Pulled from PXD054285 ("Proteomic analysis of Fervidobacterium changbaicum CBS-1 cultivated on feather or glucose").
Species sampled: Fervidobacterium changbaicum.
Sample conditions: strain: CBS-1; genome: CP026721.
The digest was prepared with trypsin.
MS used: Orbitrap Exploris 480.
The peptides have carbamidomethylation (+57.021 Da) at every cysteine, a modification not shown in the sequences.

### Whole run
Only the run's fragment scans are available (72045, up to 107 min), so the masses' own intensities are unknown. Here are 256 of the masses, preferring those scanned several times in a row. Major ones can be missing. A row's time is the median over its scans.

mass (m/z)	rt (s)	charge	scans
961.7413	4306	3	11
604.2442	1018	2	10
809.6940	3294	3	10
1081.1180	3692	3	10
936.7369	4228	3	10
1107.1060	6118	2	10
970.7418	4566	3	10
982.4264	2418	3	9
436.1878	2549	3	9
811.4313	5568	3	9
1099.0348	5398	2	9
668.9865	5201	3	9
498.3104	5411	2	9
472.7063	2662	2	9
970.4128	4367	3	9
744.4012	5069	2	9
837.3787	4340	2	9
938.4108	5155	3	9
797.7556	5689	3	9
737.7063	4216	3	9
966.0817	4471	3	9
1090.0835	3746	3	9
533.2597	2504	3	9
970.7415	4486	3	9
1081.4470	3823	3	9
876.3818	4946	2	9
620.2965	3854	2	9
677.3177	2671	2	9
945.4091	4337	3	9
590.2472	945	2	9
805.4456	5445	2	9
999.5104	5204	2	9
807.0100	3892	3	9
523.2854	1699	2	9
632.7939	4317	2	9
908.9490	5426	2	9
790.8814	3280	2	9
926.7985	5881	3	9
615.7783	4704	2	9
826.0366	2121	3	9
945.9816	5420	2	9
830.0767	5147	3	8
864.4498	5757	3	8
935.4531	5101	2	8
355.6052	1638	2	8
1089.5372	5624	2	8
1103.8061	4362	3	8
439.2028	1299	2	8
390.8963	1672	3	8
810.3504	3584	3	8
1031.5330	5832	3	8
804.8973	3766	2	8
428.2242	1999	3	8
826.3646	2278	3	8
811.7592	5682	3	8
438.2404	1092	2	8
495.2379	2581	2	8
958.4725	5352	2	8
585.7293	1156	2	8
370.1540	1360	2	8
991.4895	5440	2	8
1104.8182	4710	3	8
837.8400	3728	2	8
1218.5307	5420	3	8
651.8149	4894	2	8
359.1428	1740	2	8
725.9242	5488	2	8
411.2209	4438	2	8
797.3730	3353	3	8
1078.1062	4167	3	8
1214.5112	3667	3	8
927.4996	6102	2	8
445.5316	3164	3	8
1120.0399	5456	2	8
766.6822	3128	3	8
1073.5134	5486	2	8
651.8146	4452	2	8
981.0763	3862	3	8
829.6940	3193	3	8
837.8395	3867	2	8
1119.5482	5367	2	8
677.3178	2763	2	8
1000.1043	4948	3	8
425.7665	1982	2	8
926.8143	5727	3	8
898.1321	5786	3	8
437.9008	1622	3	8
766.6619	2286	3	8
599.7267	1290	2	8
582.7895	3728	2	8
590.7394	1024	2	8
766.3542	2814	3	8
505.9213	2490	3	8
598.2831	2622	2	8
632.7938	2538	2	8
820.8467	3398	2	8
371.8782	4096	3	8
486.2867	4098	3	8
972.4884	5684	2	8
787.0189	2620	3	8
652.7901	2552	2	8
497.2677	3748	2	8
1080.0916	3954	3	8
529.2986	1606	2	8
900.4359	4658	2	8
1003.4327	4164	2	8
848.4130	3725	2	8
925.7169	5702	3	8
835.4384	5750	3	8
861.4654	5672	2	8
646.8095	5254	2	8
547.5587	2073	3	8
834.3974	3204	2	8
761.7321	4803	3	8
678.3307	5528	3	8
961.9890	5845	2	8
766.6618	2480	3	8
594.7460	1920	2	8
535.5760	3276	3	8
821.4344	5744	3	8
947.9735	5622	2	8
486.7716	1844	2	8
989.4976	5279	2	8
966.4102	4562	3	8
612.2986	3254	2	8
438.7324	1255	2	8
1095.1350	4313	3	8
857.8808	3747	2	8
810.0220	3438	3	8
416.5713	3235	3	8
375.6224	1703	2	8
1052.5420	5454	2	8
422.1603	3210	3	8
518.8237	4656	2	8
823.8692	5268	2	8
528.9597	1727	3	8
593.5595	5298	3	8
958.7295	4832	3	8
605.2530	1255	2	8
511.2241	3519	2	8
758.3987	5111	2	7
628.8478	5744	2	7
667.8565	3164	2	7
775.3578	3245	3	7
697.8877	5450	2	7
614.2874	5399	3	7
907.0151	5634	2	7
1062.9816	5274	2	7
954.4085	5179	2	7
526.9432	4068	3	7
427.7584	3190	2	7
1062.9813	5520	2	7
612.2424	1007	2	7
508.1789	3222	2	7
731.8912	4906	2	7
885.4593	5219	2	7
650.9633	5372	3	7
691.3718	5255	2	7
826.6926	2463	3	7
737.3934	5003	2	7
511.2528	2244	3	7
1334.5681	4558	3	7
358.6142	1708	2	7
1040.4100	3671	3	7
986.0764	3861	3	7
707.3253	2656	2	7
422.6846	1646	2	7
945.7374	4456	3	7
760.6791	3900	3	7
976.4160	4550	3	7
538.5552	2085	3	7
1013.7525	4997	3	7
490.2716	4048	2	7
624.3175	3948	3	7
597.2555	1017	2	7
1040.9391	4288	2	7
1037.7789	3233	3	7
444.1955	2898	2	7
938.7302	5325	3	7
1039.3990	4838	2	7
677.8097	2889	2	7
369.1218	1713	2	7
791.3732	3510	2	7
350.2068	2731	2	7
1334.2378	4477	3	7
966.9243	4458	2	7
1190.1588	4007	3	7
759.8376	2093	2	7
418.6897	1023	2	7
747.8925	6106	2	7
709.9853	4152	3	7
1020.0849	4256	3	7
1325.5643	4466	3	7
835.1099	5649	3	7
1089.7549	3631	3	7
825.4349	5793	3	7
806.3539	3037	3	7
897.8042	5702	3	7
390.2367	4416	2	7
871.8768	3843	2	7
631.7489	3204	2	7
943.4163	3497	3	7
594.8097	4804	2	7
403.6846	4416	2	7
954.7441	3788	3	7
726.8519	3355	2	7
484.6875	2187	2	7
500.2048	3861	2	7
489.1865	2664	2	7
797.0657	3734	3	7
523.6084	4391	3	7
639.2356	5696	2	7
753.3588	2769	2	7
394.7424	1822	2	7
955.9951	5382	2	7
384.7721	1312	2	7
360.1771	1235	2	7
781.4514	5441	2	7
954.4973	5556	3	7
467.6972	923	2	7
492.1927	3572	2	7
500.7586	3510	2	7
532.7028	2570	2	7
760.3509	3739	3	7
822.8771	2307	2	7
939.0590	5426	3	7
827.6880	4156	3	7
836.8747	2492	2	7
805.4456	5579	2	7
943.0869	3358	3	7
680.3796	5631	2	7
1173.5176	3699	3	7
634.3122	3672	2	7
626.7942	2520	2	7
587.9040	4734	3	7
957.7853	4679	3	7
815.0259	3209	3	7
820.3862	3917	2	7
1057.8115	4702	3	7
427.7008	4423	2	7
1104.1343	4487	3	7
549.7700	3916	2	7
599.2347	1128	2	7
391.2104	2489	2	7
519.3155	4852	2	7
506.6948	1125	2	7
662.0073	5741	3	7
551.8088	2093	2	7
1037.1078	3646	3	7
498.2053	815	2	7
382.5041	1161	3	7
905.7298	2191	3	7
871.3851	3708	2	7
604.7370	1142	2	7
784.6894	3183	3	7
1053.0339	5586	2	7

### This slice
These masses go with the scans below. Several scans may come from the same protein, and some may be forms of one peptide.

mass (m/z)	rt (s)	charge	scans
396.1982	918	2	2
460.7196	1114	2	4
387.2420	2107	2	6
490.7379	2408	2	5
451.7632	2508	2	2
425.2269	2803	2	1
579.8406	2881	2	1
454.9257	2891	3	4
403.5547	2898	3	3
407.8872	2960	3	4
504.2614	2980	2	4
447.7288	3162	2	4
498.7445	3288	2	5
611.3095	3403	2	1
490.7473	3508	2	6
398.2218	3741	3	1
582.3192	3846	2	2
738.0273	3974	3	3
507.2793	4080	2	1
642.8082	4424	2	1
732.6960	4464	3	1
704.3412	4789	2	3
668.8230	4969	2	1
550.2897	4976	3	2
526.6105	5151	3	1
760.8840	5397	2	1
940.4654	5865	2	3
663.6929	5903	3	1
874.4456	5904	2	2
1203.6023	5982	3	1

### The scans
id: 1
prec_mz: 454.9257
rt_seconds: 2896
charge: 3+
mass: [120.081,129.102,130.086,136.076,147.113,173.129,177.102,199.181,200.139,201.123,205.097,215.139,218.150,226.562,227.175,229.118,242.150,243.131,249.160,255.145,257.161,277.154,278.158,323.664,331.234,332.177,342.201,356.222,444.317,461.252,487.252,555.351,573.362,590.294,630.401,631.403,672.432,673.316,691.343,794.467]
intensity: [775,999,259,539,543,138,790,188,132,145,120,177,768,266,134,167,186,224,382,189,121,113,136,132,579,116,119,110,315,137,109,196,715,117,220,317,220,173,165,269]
Possible identities:
* GFKQETVEILAK 99%
Source protein: Ornithine carbamoyltransferase (argF, A0ABX5QQI8)
Interpreted peaks:
mz,ion
129.102,y1-H2O
177.102,a2
120.081,imm F
218.150,y2
573.362,y5
331.234,y3
147.113,y1
444.317,y4
130.086,y1-NH3
672.432,y6
555.351,y5-H2O
199.181,internal-IL-CO
229.118,internal-VE
691.343,b6
201.123,y2-NH3
461.252,b4
227.175,internal-IL
200.139,y2-H2O
257.161,internal-KQ
205.097,b2
342.201,internal-VEI
590.294,b5
487.252,internal-KQET

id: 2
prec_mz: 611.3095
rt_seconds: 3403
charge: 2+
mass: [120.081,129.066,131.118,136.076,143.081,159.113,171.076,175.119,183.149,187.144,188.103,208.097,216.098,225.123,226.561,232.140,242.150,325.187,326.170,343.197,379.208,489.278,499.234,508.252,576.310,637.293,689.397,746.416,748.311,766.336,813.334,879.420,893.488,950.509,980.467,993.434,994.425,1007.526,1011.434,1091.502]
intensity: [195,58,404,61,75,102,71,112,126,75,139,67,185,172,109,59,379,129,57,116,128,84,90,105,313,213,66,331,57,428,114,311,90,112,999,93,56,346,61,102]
Possible identities:
* LQTIEEEFGR 99%
Source protein: Ornithine carbamoyltransferase (argF, A0ABX5QQI8)
Interpreted peaks:
mz,ion
980.467,y8
766.336,y6
242.150,b2
879.420,y7
637.293,y5
120.081,imm F
225.123,b2-NH3
325.187,b3-H2O
379.208,y3
343.197,b3
175.119,y1
508.252,y4
1091.502,y9-NH3
232.140,y2
326.170,b3-NH3

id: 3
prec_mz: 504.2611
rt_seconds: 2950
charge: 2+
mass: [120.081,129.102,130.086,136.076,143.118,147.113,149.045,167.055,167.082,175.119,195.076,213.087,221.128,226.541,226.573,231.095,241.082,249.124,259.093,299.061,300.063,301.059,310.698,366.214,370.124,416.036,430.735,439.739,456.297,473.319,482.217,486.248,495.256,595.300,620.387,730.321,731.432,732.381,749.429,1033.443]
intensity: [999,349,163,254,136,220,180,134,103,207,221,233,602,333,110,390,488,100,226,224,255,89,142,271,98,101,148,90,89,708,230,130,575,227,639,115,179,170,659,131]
Possible identities:
* EEEFGRLK 99%
Source protein: Ornithine carbamoyltransferase (argF, A0ABX5QQI8)
Interpreted peaks:
mz,ion
120.081,imm F
473.319,y4
749.429,y6
620.387,y5
495.256,precursor-H2O++
241.082,b2-H2O
231.095,a2
129.102,y1-H2O
366.214,y6-H2O++
259.093,b2
147.113,y1
130.086,y1-NH3
430.735,y7-H2O++
310.698,y5++
730.321,b6-H2O
370.124,b3-H2O
439.739,y7++
456.297,y4-NH3

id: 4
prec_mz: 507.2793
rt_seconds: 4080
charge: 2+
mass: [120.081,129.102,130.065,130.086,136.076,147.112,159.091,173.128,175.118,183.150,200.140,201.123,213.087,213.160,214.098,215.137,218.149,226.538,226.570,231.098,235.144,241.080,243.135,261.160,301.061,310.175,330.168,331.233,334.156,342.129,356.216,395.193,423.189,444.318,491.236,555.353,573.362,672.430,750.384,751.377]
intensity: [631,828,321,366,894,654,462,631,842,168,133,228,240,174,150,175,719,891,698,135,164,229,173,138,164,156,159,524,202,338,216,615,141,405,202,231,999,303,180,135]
Against scan 1, this peptide measures about 349.21 Da lighter. Recurring here: that scan's y1, y2, y3, y4, y5 and y6. Shifted by that mass: scan 1's b5 to 241.080 (b2 here), b6 to 342.129 (b3 here).
Possible identities:
* [Gln->pyro-Glu]-QETVEILAK 99%
Source protein: Ornithine carbamoyltransferase (argF, A0ABX5QQI8)
Interpreted peaks:
mz,ion
573.362,y5
129.102,y1-H2O
218.149,y2
147.112,y1
331.233,y3
444.318,y4
130.086,y1-NH3
342.129,b3
672.430,y6
213.087,a2
555.353,y5-H2O
241.080,b2
201.123,y2-NH3
356.216,internal-EIL
330.168,internal-ETV
423.189,b4-H2O
200.140,y2-H2O

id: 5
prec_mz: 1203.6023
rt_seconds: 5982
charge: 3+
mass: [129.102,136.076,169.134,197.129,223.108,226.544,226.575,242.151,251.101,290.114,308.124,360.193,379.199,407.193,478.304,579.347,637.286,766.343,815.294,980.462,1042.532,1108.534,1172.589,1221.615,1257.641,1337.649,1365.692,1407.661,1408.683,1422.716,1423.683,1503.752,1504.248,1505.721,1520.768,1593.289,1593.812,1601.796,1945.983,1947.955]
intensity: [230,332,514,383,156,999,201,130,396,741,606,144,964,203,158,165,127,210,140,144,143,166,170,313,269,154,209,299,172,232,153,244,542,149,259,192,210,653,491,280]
Compared with scan 2, this peptide measures about 2387.18 Da heavier. Recurring here: scan 2's y5, y6 and y8.
Possible identities:
* YSGVPVYNGLTDLFHPTQVLADLQTIEEEFGR 90%
Source protein: Ornithine carbamoyltransferase (argF, A0ABX5QQI8)
Interpreted peaks:
mz,ion
379.199,a4
290.114,b3-H2O
1601.796,y28++
308.124,b3
1504.248,y26++ iso1
169.134,internal-VP-CO
1945.983,y17
251.101,b2
197.129,internal-VP
136.076,imm Y
1221.615,y10
1407.661,y12
1520.768,y13
1503.752,y26++
766.343,y6
1365.692,b25++
407.193,b4
1593.289,y28-NH3++
1108.534,y9
223.108,a2
980.462,y8
360.193,internal-PVY
242.151,internal-LQ
637.286,y5

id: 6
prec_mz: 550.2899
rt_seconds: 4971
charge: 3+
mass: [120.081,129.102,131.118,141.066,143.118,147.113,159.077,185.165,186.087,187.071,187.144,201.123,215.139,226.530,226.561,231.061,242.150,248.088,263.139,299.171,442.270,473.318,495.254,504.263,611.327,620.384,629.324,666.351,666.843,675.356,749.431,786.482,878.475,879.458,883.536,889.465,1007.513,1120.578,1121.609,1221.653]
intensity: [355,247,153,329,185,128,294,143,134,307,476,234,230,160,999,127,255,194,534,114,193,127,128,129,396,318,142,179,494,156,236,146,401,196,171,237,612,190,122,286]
Against scan 3, this peptide measures about 641.34 Da heavier. The peaks in common include that scan's y1, y4, y5 and y6.
Possible identities:
* ADLQTIEEEFGRLK 99%
Source protein: Ornithine carbamoyltransferase (argF, A0ABX5QQI8)
Interpreted peaks:
mz,ion
1007.513,y8
666.843,y11-NH3++
187.144,internal-TI-CO
878.475,y7
611.327,y10++
120.081,imm F
620.384,y5
187.071,b2
159.077,a2
1221.653,y10
242.150,internal-LQ
129.102,y1-H2O
749.431,y6
215.139,internal-TI
666.351,y11-H2O++
675.356,y11++
504.263,y8++
147.113,y1
495.254,y8-H2O++
473.318,y4

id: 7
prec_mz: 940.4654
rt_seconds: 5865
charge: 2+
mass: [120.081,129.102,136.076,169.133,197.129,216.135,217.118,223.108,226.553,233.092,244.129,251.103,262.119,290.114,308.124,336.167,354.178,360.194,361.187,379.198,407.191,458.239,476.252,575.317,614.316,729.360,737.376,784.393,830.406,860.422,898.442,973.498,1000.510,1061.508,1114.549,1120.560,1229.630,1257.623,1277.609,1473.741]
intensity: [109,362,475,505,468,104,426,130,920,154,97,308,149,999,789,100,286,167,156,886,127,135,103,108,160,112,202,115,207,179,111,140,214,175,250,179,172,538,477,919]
Compared with scan 5, this peptide measures about 1728.87 Da lighter. The peaks in common include that scan's b2, b3 and b4. Shifted by that mass, divided by the ion's charge: scan 5's y17 to 217.118 (y2 here), y28++ to 737.376 (y13++ here).
Possible identities:
* YSGVPVYNGLTDLFHPT 99%
Source protein: Ornithine carbamoyltransferase (argF, A0ABX5QQI8)
Interpreted peaks:
mz,ion
290.114,b3-H2O
1473.741,y13
379.198,a4
308.124,b3
169.133,internal-VP-CO
1277.609,y11
136.076,imm Y
197.129,internal-VP
217.118,y2
251.103,b2
354.178,y3
1114.549,y10
1000.510,y9
830.406,y7
737.376,y13++
360.194,internal-PVY
233.092,b2-H2O
223.108,a2
407.191,b4
729.360,y6
120.081,imm F
336.167,y3-H2O
244.129,internal-SGV

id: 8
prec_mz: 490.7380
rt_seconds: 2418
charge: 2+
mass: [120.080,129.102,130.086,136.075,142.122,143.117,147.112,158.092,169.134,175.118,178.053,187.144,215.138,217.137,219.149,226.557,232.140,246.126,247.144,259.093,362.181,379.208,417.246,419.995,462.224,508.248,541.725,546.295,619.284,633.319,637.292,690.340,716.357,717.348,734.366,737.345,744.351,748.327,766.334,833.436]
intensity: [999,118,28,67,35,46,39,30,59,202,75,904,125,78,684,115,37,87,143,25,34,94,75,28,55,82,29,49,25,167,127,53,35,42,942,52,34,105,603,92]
Against scan 2, this peptide measures about 241.14 Da lighter. The peaks in common include that scan's y1, y2, y3, y4, y5 and y6.
Possible identities:
* TIEEEFGR 99%
Source protein: Ornithine carbamoyltransferase (argF, A0ABX5QQI8)
Interpreted peaks:
mz,ion
120.080,imm F
187.144,a2
766.334,y6
175.118,y1
637.292,y5
215.138,b2
748.327,y6-H2O
379.208,y3
508.248,y4
232.140,y2
362.181,y3-NH3
158.092,y1-NH3
619.284,y5-H2O
259.093,internal-EE

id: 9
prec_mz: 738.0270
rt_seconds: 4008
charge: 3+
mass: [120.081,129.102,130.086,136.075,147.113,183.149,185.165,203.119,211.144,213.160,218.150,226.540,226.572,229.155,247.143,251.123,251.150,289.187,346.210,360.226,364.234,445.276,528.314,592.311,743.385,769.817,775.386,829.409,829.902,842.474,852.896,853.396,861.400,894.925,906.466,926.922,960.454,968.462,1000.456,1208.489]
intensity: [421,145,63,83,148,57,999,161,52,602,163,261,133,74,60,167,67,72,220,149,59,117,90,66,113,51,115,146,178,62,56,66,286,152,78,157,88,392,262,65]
Possible identities:
* LVFMGDGRNNMANSLM[Oxidation]VGAAK 98%
Source protein: Ornithine carbamoyltransferase (argF, A0ABX5QQI8)
Interpreted peaks:
mz,ion
185.165,a2
213.160,b2
120.081,imm F
968.462,y19-CH4SO++
861.400,y17++
1000.456,y19++
346.210,y4
218.150,y2
926.922,y18++
894.925,y18-CH4SO++
360.226,b3
147.113,y1
829.409,y17-CH4SO++
129.102,y1-H2O
445.276,y5
775.386,y15++
743.385,y15-CH4SO++
528.314,y6-CH4SO
906.466,y9
289.187,y3
592.311,y6
853.396,y17-NH3++ iso1
130.086,y1-NH3
842.474,y9-CH4SO
247.143,internal-VF
852.896,y17-NH3++

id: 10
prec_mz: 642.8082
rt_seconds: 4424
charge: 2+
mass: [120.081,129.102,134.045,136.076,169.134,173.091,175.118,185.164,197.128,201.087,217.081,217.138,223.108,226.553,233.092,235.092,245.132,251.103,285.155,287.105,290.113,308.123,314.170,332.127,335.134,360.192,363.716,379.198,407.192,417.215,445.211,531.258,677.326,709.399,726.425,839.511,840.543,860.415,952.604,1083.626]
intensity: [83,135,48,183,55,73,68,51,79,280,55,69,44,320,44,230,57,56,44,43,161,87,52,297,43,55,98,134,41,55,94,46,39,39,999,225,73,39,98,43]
Compared with scan 7, this peptide measures about 595.31 Da lighter. Recurring here: scan 7's b2, b3 and b4. Moved by the same mass: that scan's y6 to 134.045 (y1 here), y7 to 235.092 (y2 here).
Possible identities:
* YSGVPVYNGLTD 90%
Source protein: Ornithine carbamoyltransferase (argF, A0ABX5QQI8)
Interpreted peaks:
mz,ion
235.092,y2
136.076,imm Y
290.113,b3-H2O
379.198,a4
308.123,b3
251.103,b2
360.192,internal-PVY
217.081,y2-H2O
134.045,y1
531.258,internal-PVYNG
285.155,internal-NGL
233.092,b2-H2O
223.108,a2
335.134,internal-YNG
407.192,b4
860.415,y8-H2O

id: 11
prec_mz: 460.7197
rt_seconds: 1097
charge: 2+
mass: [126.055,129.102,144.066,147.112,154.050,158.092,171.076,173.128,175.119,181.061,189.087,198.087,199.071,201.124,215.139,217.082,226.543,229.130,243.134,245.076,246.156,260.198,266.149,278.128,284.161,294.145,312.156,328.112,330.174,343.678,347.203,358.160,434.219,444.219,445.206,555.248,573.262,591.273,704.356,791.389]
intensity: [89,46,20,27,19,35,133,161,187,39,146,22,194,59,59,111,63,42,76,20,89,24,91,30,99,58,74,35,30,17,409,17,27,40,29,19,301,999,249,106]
Possible identities:
* ESIEDTAR 99%
Source protein: Ornithine carbamoyltransferase (argF, A0ABX5QQI8)
Interpreted peaks:
mz,ion
591.273,y5
347.203,y3
573.262,y5-H2O
704.356,y6
199.071,b2-H2O
175.119,y1
173.128,internal-SI-CO
189.087,a2
217.082,b2
791.389,y7
246.156,y2
243.134,internal-IE
312.156,b3-H2O
215.139,internal-IE-CO
201.124,internal-SI
229.130,y2-NH3
444.219,y4-H2O
158.092,y1-NH3
330.174,y3-NH3
445.206,y4-NH3
245.076,internal-ED
343.678,y6-H2O++
358.160,internal-IED

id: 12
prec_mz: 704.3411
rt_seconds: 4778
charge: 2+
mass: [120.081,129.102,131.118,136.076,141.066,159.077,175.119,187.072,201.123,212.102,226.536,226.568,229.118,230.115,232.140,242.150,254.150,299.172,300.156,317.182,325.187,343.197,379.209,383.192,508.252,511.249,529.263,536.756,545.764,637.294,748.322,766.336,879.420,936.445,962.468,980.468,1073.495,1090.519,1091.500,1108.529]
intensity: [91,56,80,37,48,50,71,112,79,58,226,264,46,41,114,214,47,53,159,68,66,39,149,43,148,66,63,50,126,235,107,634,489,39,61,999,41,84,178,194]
Compared with scan 2, this peptide measures about 186.06 Da heavier. Recurring here: scan 2's y1, y2, y3, y4, y5, y6, y7 and y8. Moved by the same mass: scan 2's b3 to 529.263 (b5 here).
Possible identities:
* ADLQTIEEEFGR 99%
Source protein: Ornithine carbamoyltransferase (argF, A0ABX5QQI8)
Interpreted peaks:
mz,ion
980.468,y8
766.336,y6
879.420,y7
637.294,y5
242.150,internal-LQ
1108.529,y9
1091.500,y9-NH3
300.156,b3
379.209,y3
508.252,y4
545.764,y9-H2O++
232.140,y2
187.072,b2
748.322,y6-H2O
120.081,imm F
1090.519,y9-H2O
201.123,internal-DL-CO
175.119,y1
325.187,internal-LQT-H2O
511.249,b5-H2O
529.263,b5
212.102,internal-QT-H2O
159.077,a2
229.118,internal-DL
230.115,internal-QT
343.197,internal-LQT

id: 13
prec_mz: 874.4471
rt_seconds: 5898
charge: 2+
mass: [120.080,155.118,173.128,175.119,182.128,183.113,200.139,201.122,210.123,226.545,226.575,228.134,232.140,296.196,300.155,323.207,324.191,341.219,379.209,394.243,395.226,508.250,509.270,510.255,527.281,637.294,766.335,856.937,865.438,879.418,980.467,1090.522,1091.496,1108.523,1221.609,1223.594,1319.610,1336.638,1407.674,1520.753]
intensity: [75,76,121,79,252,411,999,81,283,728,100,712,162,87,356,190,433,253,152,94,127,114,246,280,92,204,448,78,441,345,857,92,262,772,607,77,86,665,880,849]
Against scan 12, the neutral mass is about 340.21 Da heavier. Recurring here: that scan's y2, y3, y4, y5, y6, y7, y8 and y9. Moved by the same mass: scan 12's b2 to 527.281 (b5 here).
Possible identities:
* QVLADLQTIEEEFGR 99%
Source protein: Ornithine carbamoyltransferase (argF, A0ABX5QQI8)
Interpreted peaks:
mz,ion
200.139,a2
1407.674,y12
980.467,y8
1520.753,y13
1108.523,y9
228.134,b2
1336.638,y11
1221.609,y10
766.335,y6
865.438,precursor-H2O++
324.191,b3-NH3
300.155,internal-LAD
879.418,y7
210.123,b2-H2O
510.255,b5-NH3
1091.496,y9-NH3
341.219,b3
509.270,b5-H2O
637.294,y5
323.207,b3-H2O
232.140,y2
379.209,y3
395.226,b4-NH3
508.250,y4
394.243,b4-H2O
527.281,b5
1090.522,y9-H2O
1319.610,y11-NH3
175.119,y1
120.080,imm F

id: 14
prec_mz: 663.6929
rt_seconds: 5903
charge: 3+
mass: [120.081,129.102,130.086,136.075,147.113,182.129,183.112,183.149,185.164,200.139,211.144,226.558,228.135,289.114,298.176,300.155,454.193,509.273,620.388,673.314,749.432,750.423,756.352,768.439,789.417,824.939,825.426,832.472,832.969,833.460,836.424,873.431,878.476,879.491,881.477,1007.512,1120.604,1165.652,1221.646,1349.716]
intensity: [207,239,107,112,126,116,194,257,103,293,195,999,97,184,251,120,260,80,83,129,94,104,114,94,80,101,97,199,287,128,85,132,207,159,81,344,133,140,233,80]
Compared with scan 13, the neutral mass is about 241.18 Da heavier. Recurring here: that scan's b2. Moved by the same mass: that scan's y3 to 620.388 (y5 here), y4 to 749.432 (y6 here), y5 to 878.476 (y7 here), y6 to 1007.512 (y8 here), y7 to 1120.604 (y9 here).
Possible identities:
* QVLADLQTIEEEFGRLK 99%
Source protein: Ornithine carbamoyltransferase (argF, A0ABX5QQI8)
Interpreted peaks:
mz,ion
1007.512,y8
200.139,a2
129.102,y1-H2O
1221.646,y10
878.476,y7
120.081,imm F
1120.604,y9
147.113,y1
300.155,internal-LAD
130.086,y1-NH3
750.423,b7-H2O
824.939,y14++
228.135,b2
768.439,b7
749.432,y6
620.388,y5
881.477,y15++
1349.716,y11
509.273,b5-H2O
789.417,y13++

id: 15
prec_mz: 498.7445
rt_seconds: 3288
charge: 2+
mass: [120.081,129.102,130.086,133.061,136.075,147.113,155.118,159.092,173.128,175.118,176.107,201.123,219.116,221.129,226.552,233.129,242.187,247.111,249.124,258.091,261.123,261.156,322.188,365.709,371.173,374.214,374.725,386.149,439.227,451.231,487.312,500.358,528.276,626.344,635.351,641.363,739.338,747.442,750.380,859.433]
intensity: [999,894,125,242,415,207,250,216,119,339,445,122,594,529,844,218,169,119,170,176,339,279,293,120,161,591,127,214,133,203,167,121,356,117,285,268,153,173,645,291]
Possible identities:
* M[Oxidation]VDAIEFR 99%
Source protein: Ornithine carbamoyltransferase (argF, A0ABX5QQI8)
Interpreted peaks:
mz,ion
120.081,imm F
750.380,y6
219.116,a2
175.118,y1
322.188,y2
635.351,y5
451.231,y3
247.111,b2

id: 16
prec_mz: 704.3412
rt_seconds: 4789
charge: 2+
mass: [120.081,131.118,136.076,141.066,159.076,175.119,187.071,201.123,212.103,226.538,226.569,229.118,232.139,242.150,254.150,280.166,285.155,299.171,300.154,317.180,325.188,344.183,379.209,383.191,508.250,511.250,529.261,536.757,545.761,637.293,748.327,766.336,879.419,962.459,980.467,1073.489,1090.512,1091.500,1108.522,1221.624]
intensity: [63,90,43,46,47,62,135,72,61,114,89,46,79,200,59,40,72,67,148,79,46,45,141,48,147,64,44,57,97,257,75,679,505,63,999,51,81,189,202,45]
Same precursor as scan 12 and at about the same time. Recurring here: that scan's y2, y3, y4, y5, y6, y7, y8 and y9.
Possible identities:
* ADLQTIEEEFGR 99%
Source protein: Ornithine carbamoyltransferase (argF, A0ABX5QQI8)
Interpreted peaks:
mz,ion
980.467,y8
766.336,y6
879.419,y7
637.293,y5
1108.522,y9
242.150,internal-LQ
1091.500,y9-NH3
300.154,b3
508.250,y4
379.209,y3
187.071,b2
545.761,y9-H2O++
1090.512,y9-H2O
232.139,y2
748.327,y6-H2O
201.123,internal-DL-CO
511.250,b5-H2O
962.459,y8-H2O
120.081,imm F
175.119,y1
159.076,a2
229.118,internal-DL
344.183,internal-TIE
529.261,b5

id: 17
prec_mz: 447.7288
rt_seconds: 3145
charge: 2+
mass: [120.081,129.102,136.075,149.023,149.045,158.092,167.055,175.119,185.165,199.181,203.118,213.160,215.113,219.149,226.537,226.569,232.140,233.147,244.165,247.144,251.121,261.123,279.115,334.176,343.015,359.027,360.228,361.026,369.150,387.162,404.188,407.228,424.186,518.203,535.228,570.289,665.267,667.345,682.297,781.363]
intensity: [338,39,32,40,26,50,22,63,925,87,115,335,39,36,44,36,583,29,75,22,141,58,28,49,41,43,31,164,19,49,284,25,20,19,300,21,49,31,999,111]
Possible identities:
* LVFMGDGR 99%
Source protein: Ornithine carbamoyltransferase (argF, A0ABX5QQI8)
Interpreted peaks:
mz,ion
682.297,y6
185.165,a2
232.140,y2
120.081,imm F
213.160,b2
535.228,y5
404.188,y4
251.121,internal-FM-CO
781.363,y7
175.119,y1
158.092,y1-NH3
387.162,y4-NH3
665.267,y6-NH3
215.113,y2-NH3
219.149,internal-VF-CO
360.228,b3
279.115,internal-FM
247.144,internal-VF
518.203,y5-NH3

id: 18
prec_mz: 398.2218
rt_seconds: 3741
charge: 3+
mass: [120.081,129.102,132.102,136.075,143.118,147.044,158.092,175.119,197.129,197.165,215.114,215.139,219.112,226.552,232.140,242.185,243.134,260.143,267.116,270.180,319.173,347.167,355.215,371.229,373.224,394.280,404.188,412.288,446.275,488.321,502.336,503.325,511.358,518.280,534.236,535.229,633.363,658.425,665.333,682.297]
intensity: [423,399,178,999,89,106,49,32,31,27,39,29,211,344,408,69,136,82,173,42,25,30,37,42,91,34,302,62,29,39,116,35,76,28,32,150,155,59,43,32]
Against scan 17, the neutral mass is about 298.20 Da heavier. Shared peaks include that scan's y1, y2, y4, y5 and y6. Shifted by that mass: scan 17's b2 to 511.358 (b5 here), b3 to 658.425 (b6 here).
Possible identities:
* GIKLVFMGDGR 99%
Source protein: Ornithine carbamoyltransferase (argF, A0ABX5QQI8)
Interpreted peaks:
mz,ion
120.081,imm F
232.140,y2
404.188,y4
535.229,y5
143.118,a2
511.358,b5
412.288,b4
658.425,b6
158.092,y1-NH3
215.114,y2-NH3
488.321,internal-KLVF
394.280,b4-H2O
175.119,y1
682.297,y6
347.167,y3

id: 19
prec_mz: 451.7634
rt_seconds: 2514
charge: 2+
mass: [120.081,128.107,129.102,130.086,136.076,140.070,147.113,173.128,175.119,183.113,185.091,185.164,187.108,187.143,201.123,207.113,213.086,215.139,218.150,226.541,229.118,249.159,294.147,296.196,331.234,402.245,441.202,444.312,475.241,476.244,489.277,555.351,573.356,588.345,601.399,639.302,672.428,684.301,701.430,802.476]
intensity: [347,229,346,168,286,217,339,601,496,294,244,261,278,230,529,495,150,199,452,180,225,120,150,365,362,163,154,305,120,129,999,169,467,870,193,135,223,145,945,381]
Compared with scan 1, the neutral mass is about 460.24 Da lighter. Shared peaks include that scan's y1, y2, y3, y5 and y6.
Possible identities:
* ETVEILAK 99%
Source protein: Ornithine carbamoyltransferase (argF, A0ABX5QQI8)
Interpreted peaks:
mz,ion
201.123,y2-NH3
573.356,y5
218.150,y2
331.234,y3
129.102,y1-H2O
147.113,y1
672.428,y6
555.351,y5-H2O
130.086,y1-NH3
213.086,b2-H2O

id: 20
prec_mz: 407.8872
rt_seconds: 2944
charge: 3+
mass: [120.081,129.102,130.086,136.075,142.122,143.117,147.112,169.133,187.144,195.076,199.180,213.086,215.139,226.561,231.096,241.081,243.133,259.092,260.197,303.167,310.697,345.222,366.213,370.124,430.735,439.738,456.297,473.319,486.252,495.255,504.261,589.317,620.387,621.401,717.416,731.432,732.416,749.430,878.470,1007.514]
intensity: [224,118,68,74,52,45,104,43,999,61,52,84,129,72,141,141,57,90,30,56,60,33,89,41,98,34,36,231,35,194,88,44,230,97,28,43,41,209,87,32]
Against scan 3, this peptide measures about 214.13 Da heavier. The peaks in common include that scan's y1, y4, y5, y5++, y6 and y7++.
Possible identities:
* TIEEEFGRLK 99%
Source protein: Ornithine carbamoyltransferase (argF, A0ABX5QQI8)
Interpreted peaks:
mz,ion
187.144,a2
473.319,y4
620.387,y5
120.081,imm F
749.430,y6
495.255,y8-H2O++
241.081,internal-EE-H2O
231.096,internal-EE-CO
215.139,b2
129.102,y1-H2O
147.112,y1
430.735,y7-H2O++
259.092,internal-EE
366.213,y6-H2O++
504.261,y8++
878.470,y7
130.086,y1-NH3
310.697,y5++
243.133,internal-IE
456.297,y4-NH3
439.738,y7++
1007.514,y8
260.197,y2

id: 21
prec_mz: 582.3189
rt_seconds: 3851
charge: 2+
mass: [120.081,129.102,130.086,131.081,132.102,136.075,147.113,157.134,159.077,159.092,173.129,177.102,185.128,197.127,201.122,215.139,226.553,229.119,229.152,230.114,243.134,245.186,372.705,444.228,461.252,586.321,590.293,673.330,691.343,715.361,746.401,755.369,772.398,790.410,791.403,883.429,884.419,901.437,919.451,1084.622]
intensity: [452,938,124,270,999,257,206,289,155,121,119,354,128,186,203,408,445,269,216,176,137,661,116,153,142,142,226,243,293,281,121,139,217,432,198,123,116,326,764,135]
Relative to scan 1, the neutral mass is about 199.13 Da lighter. Recurring here: that scan's b4, b5 and b6. Moved by the same mass: that scan's y3 to 132.102 (y1 here), y4 to 245.186 (y2 here).
Possible identities:
* GFKQETVEIL 99%
Source protein: Ornithine carbamoyltransferase (argF, A0ABX5QQI8)
Interpreted peaks:
mz,ion
132.102,y1
919.451,b8
245.186,y2
120.081,imm F
790.410,b7
215.139,internal-EI-CO
177.102,a2
901.437,b8-H2O
691.343,b6
229.119,internal-VE
673.330,b6-H2O
590.293,b5
772.398,b7-H2O
201.122,internal-TV
444.228,b4-NH3
461.252,b4
243.134,internal-EI
173.129,internal-TV-CO

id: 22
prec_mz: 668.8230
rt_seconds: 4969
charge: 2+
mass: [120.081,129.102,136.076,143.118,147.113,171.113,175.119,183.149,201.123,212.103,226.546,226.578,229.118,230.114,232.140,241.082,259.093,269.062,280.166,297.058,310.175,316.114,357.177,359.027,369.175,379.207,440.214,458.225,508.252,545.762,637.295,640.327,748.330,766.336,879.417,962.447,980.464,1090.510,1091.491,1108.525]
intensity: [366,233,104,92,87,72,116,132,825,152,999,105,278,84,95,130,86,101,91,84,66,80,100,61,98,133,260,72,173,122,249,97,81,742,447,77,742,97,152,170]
Compared with scan 12, this peptide measures about 71.04 Da lighter. Shared peaks include scan 12's y2, y3, y4, y5, y6, y7, y8 and y9. Shifted by that mass: scan 12's b3 to 229.118 (b2 here), b5 to 458.225 (b4 here).
Possible identities:
* DLQTIEEEFGR 99%
Source protein: Ornithine carbamoyltransferase (argF, A0ABX5QQI8)
Interpreted peaks:
mz,ion
201.123,a2
766.336,y6
980.464,y8
879.417,y7
120.081,imm F
229.118,b2
440.214,y7++
637.295,y5
508.252,y4
1108.525,y9
212.103,internal-QT-H2O
1091.491,y9-NH3
379.207,y3
241.082,internal-EE-H2O
545.762,y9-H2O++
175.119,y1
357.177,b3
1090.510,y9-H2O
232.140,y2
259.093,internal-EE
230.114,internal-QT
748.330,y6-H2O
962.447,y8-H2O
458.225,b4

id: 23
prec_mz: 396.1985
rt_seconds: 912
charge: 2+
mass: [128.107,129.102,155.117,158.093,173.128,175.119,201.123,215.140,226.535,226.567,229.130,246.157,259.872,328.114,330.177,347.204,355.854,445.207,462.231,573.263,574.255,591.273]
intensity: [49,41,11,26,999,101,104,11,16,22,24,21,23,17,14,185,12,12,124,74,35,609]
Relative to scan 11, this peptide measures about 129.04 Da lighter. Recurring here: scan 11's y1, y2, y3 and y5.
Possible identities:
* SIEDTAR 99%
Source protein: Ornithine carbamoyltransferase (argF, A0ABX5QQI8)
Interpreted peaks:
mz,ion
173.128,a2
591.273,y5
347.204,y3
462.231,y4
201.123,b2
175.119,y1
573.263,y5-H2O
158.093,y1-NH3
229.130,y2-NH3
246.157,y2
330.177,y3-NH3
445.207,y4-NH3

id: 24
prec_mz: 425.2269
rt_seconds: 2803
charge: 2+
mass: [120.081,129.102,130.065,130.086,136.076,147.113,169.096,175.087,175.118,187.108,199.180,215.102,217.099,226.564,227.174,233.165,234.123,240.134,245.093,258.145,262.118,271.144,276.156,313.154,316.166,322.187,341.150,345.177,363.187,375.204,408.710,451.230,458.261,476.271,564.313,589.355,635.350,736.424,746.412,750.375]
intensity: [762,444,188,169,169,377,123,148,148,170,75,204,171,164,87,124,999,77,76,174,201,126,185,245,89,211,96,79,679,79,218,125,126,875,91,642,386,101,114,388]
Compared with scan 15, the neutral mass is about 147.04 Da lighter. Recurring here: that scan's y1, y2, y3, y5 and y6.
Possible identities:
* VDAIEFR 99%
Source protein: Ornithine carbamoyltransferase (argF, A0ABX5QQI8)
Interpreted peaks:
mz,ion
120.081,imm F
750.375,y6
635.350,y5
322.187,y2
215.102,b2
258.145,a3
187.108,a2
175.118,y1
451.230,y3
564.313,y4

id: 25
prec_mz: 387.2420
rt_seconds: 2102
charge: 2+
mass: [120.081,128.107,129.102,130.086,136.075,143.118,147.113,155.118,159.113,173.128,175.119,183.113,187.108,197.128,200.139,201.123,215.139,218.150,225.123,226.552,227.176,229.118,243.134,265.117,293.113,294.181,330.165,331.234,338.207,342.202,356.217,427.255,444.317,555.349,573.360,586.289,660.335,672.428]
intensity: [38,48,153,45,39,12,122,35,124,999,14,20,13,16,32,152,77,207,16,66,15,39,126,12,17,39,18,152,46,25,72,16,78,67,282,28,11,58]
Relative to scan 19, this peptide measures about 129.04 Da lighter. Recurring here: that scan's y1, y2, y3, y5 and y6.
Possible identities:
* TVEILAK 99%
Source protein: Ornithine carbamoyltransferase (argF, A0ABX5QQI8)
Interpreted peaks:
mz,ion
173.128,a2
573.360,y5
218.150,y2
129.102,y1-H2O
331.234,y3
201.123,b2
243.134,internal-EI
147.113,y1
444.317,y4
215.139,internal-EI-CO
356.217,internal-EIL
555.349,y5-H2O
672.428,y6
338.207,internal-EIL-H2O
130.086,y1-NH3
229.118,internal-VE
200.139,y2-H2O
342.202,internal-VEI
183.113,b2-H2O
330.165,b3
427.255,internal-EILA
225.123,internal-EI-H2O
227.176,internal-IL

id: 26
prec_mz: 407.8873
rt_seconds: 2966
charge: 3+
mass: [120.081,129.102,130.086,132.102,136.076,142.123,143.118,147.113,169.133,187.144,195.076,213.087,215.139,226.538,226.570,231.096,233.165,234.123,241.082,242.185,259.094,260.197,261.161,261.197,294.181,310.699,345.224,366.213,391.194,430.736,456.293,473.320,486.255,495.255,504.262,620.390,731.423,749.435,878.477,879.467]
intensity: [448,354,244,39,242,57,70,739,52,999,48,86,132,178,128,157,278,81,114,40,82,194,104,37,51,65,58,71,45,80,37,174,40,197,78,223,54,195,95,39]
Same precursor as scan 20 and at about the same time. The peaks in common include scan 20's y1, y2, y4, y5, y5++, y6, y7 and y8++.
Possible identities:
* TIEEEFGRLK 99%
Source protein: Ornithine carbamoyltransferase (argF, A0ABX5QQI8)
Interpreted peaks:
mz,ion
187.144,a2
147.113,y1
120.081,imm F
129.102,y1-H2O
130.086,y1-NH3
620.390,y5
495.255,y8-H2O++
749.435,y6
260.197,y2
473.320,y4
231.096,internal-EE-CO
215.139,b2
241.082,internal-EE-H2O
878.477,y7
259.094,internal-EE
430.736,y7-H2O++
504.262,y8++
366.213,y6-H2O++
310.699,y5++
731.423,y6-H2O
242.185,y2-H2O
456.293,y4-NH3

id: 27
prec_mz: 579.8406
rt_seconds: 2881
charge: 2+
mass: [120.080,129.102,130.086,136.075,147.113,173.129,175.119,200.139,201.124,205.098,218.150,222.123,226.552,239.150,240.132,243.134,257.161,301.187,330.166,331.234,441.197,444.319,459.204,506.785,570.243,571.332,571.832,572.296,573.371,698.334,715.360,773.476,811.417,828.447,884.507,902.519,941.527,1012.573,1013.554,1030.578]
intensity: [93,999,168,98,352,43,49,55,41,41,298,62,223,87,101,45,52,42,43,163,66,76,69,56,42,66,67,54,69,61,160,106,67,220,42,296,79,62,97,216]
Relative to scan 1, this peptide measures about 204.09 Da lighter. The peaks in common include that scan's y1, y2, y3 and y4. Shifted by that mass: that scan's b4 to 257.161 (b2 here).
Possible identities:
* KQETVEILAK 99%
Source protein: Ornithine carbamoyltransferase (argF, A0ABX5QQI8)
Interpreted peaks:
mz,ion
129.102,y1-H2O
147.113,y1
218.150,y2
902.519,y8
828.447,b7
1030.578,y9
130.086,y1-NH3
331.234,y3
715.360,b6
773.476,y7
240.132,b2-NH3
1013.554,y9-NH3
239.150,b2-H2O
941.527,b8
444.319,y4
571.832,precursor-NH3++ iso1
811.417,b7-NH3
571.332,precursor-NH3++
1012.573,b9
698.334,b6-NH3
506.785,b9++
200.139,y2-H2O
257.161,b2
243.134,internal-EI
330.166,internal-ETV
884.507,y8-H2O
201.124,y2-NH3

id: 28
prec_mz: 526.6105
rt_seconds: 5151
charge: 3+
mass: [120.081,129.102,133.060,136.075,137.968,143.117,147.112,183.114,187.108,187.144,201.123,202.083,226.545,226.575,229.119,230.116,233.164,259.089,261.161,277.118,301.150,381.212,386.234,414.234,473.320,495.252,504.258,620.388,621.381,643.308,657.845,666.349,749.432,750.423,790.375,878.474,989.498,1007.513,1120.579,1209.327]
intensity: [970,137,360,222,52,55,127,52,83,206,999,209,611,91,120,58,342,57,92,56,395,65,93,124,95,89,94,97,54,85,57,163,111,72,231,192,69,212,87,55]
Relative to scan 6, the neutral mass is about 71.04 Da lighter. Recurring here: that scan's y1, y4, y5, y6, y7, y8 and y8++.
Possible identities:
* DLQTIEEEFGRLK 99%
Source protein: Ornithine carbamoyltransferase (argF, A0ABX5QQI8)
Interpreted peaks:
mz,ion
201.123,a2
120.081,imm F
1007.513,y8
878.474,y7
666.349,y11-H2O++
129.102,y1-H2O
147.112,y1
229.119,b2
749.432,y6
620.388,y5
473.320,y4
504.258,y8++
495.252,y8-H2O++
1120.579,y9
989.498,y8-H2O
277.118,internal-EF

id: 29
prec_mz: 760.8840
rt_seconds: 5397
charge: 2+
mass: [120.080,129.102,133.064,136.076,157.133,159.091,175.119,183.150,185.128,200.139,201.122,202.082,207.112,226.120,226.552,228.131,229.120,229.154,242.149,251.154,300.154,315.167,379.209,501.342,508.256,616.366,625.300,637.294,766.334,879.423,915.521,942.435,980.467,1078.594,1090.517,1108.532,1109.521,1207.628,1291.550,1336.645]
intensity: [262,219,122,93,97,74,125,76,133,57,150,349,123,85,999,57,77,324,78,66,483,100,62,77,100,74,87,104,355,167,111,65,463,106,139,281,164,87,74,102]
Against scan 16, the neutral mass is about 113.09 Da heavier. The peaks in common include scan 16's y1, y3, y4, y5, y6, y7, y8 and y9. Moved by the same mass: that scan's b2 to 300.154 (b3 here).
Possible identities:
* LADLQTIEEEFGR 99%
Source protein: Ornithine carbamoyltransferase (argF, A0ABX5QQI8)
Interpreted peaks:
mz,ion
300.154,b3
980.467,y8
766.334,y6
1108.532,y9
120.080,imm F
879.423,y7
201.122,internal-DL-CO
1090.517,y9-H2O
185.128,b2
175.119,y1
637.294,y5
1336.645,y11
508.256,y4
157.133,a2
242.149,internal-LQ
229.120,internal-DL
379.209,y3

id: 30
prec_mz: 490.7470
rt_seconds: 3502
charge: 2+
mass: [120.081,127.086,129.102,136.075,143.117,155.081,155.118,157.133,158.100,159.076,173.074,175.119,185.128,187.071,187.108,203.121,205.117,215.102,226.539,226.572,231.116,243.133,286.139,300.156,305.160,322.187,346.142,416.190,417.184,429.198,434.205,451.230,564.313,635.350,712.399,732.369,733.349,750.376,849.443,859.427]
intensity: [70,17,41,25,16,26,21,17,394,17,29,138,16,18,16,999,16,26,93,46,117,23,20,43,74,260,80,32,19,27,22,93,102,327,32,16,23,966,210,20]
Compared with scan 15, the neutral mass is about 16.00 Da lighter. Recurring here: scan 15's y1, y2, y3, y5 and y6. Shifted by that mass: that scan's b2 to 231.116.
Possible identities:
* MVDAIEFR 99%
Source protein: Ornithine carbamoyltransferase (argF, A0ABX5QQI8)
Interpreted peaks:
mz,ion
203.121,a2
750.376,y6
635.350,y5
322.187,y2
849.443,y7
175.119,y1
231.116,b2
564.313,y4
451.230,y3
346.142,b3
305.160,y2-NH3
120.081,imm F
300.156,internal-DAI
429.198,internal-DAIE
215.102,internal-VD
243.133,internal-IE
733.349,y6-NH3
434.205,y3-NH3
286.139,internal-VDA
187.071,internal-DA
157.133,internal-AI-CO
159.076,internal-DA-CO
732.369,y6-H2O
187.108,internal-VD-CO
185.128,internal-AI

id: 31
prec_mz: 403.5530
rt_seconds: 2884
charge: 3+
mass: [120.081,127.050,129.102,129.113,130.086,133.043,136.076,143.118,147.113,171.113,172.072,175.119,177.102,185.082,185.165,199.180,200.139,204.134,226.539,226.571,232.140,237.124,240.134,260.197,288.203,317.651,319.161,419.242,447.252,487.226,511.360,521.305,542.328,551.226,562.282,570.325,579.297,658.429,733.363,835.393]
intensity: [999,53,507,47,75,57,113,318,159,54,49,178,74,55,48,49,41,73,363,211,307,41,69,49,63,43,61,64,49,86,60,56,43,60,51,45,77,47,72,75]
Compared with scan 18, the neutral mass is about 15.99 Da heavier. The peaks in common include scan 18's b5, b6, y1 and y2. Moved by the same mass: scan 18's y5 to 551.226.
Possible identities:
* GIKLVFM[Oxidation]GDGR 95%
Source protein: Ornithine carbamoyltransferase (argF, A0ABX5QQI8)
Interpreted peaks:
mz,ion
120.081,imm F
143.118,a2
232.140,y2
175.119,y1
487.226,y5-CH4SO
733.363,y7-CH4SO
551.226,y5
511.360,b5
171.113,b2
129.113,imm R
658.429,b6

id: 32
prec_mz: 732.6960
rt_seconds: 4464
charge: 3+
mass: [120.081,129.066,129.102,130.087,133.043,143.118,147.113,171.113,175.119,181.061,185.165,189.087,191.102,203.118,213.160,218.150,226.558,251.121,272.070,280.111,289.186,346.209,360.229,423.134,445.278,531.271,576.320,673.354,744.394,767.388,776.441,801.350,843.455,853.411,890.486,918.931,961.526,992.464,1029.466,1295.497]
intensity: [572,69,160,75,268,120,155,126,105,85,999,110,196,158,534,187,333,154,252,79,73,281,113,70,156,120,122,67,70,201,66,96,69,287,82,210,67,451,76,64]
Compared with scan 9, this peptide measures about 15.99 Da lighter. The peaks in common include that scan's b2, b3, y1, y2, y3, y4 and y5. Moved by the same mass, divided by the ion's charge: scan 9's y6 to 576.320, y9 to 890.486, y15++ to 767.388, y17++ to 853.411, y18++ to 918.931.
Possible identities:
* LVFMGDGRNNMANSLMVGAAK 99%
Source protein: Ornithine carbamoyltransferase (argF, A0ABX5QQI8)
Interpreted peaks:
mz,ion
185.165,a2
120.081,imm F
213.160,b2
992.464,y19++
853.411,y17++
346.209,y4
918.931,y18++
767.388,y15++
218.150,y2
129.102,y1-H2O
445.278,y5
147.113,y1
576.320,y6
360.229,b3
890.486,y9
130.087,y1-NH3
289.186,y3
129.066,internal-GA
961.526,y10
776.441,y8

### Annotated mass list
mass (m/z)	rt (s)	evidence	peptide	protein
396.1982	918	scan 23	SIEDTAR	argF
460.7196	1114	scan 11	ESIEDTAR	argF
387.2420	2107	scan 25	TVEILAK	argF
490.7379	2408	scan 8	TIEEEFGR	argF
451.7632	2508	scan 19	ETVEILAK	argF
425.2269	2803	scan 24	VDAIEFR	argF
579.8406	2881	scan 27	KQETVEILAK	argF
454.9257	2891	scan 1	GFKQETVEILAK	argF
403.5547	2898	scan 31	GIKLVFM[Oxidation]GDGR	argF
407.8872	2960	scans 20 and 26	TIEEEFGRLK	argF
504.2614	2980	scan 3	EEEFGRLK	argF
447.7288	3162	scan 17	LVFMGDGR	argF
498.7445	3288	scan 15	M[Oxidation]VDAIEFR	argF
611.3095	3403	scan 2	LQTIEEEFGR	argF
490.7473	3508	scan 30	MVDAIEFR	argF
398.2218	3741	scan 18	GIKLVFMGDGR	argF
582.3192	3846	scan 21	GFKQETVEIL	argF
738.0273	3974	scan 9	LVFMGDGRNNMANSLM[Oxidation]VGAAK	argF
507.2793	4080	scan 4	[Gln->pyro-Glu]-QETVEILAK	argF
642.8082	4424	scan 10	YSGVPVYNGLTD	argF
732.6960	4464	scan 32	LVFMGDGRNNMANSLMVGAAK	argF
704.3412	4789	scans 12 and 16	ADLQTIEEEFGR	argF
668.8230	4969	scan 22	DLQTIEEEFGR	argF
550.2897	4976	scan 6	ADLQTIEEEFGRLK	argF
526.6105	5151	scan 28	DLQTIEEEFGRLK	argF
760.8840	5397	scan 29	LADLQTIEEEFGR	argF
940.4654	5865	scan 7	YSGVPVYNGLTDLFHPT	argF
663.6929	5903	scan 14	QVLADLQTIEEEFGRLK	argF
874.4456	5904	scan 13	QVLADLQTIEEEFGR	argF
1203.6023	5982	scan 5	YSGVPVYNGLTDLFHPTQVLADLQTIEEEFGR	argF

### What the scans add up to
- Scans 1, 2, 3, 4, 5, 6, 7, 8, 9, 10, 11, 12, 13, 14, 15, 16, 17, 18, 19, 20, 21, 22, 23, 24, 25, 26, 27, 28, 29, 30, 31 and 32: 27 peptides of Ornithine carbamoyltransferase (argF, A0ABX5QQI8). These scans cover residues 89-96 and 101-178 of its 313 residues.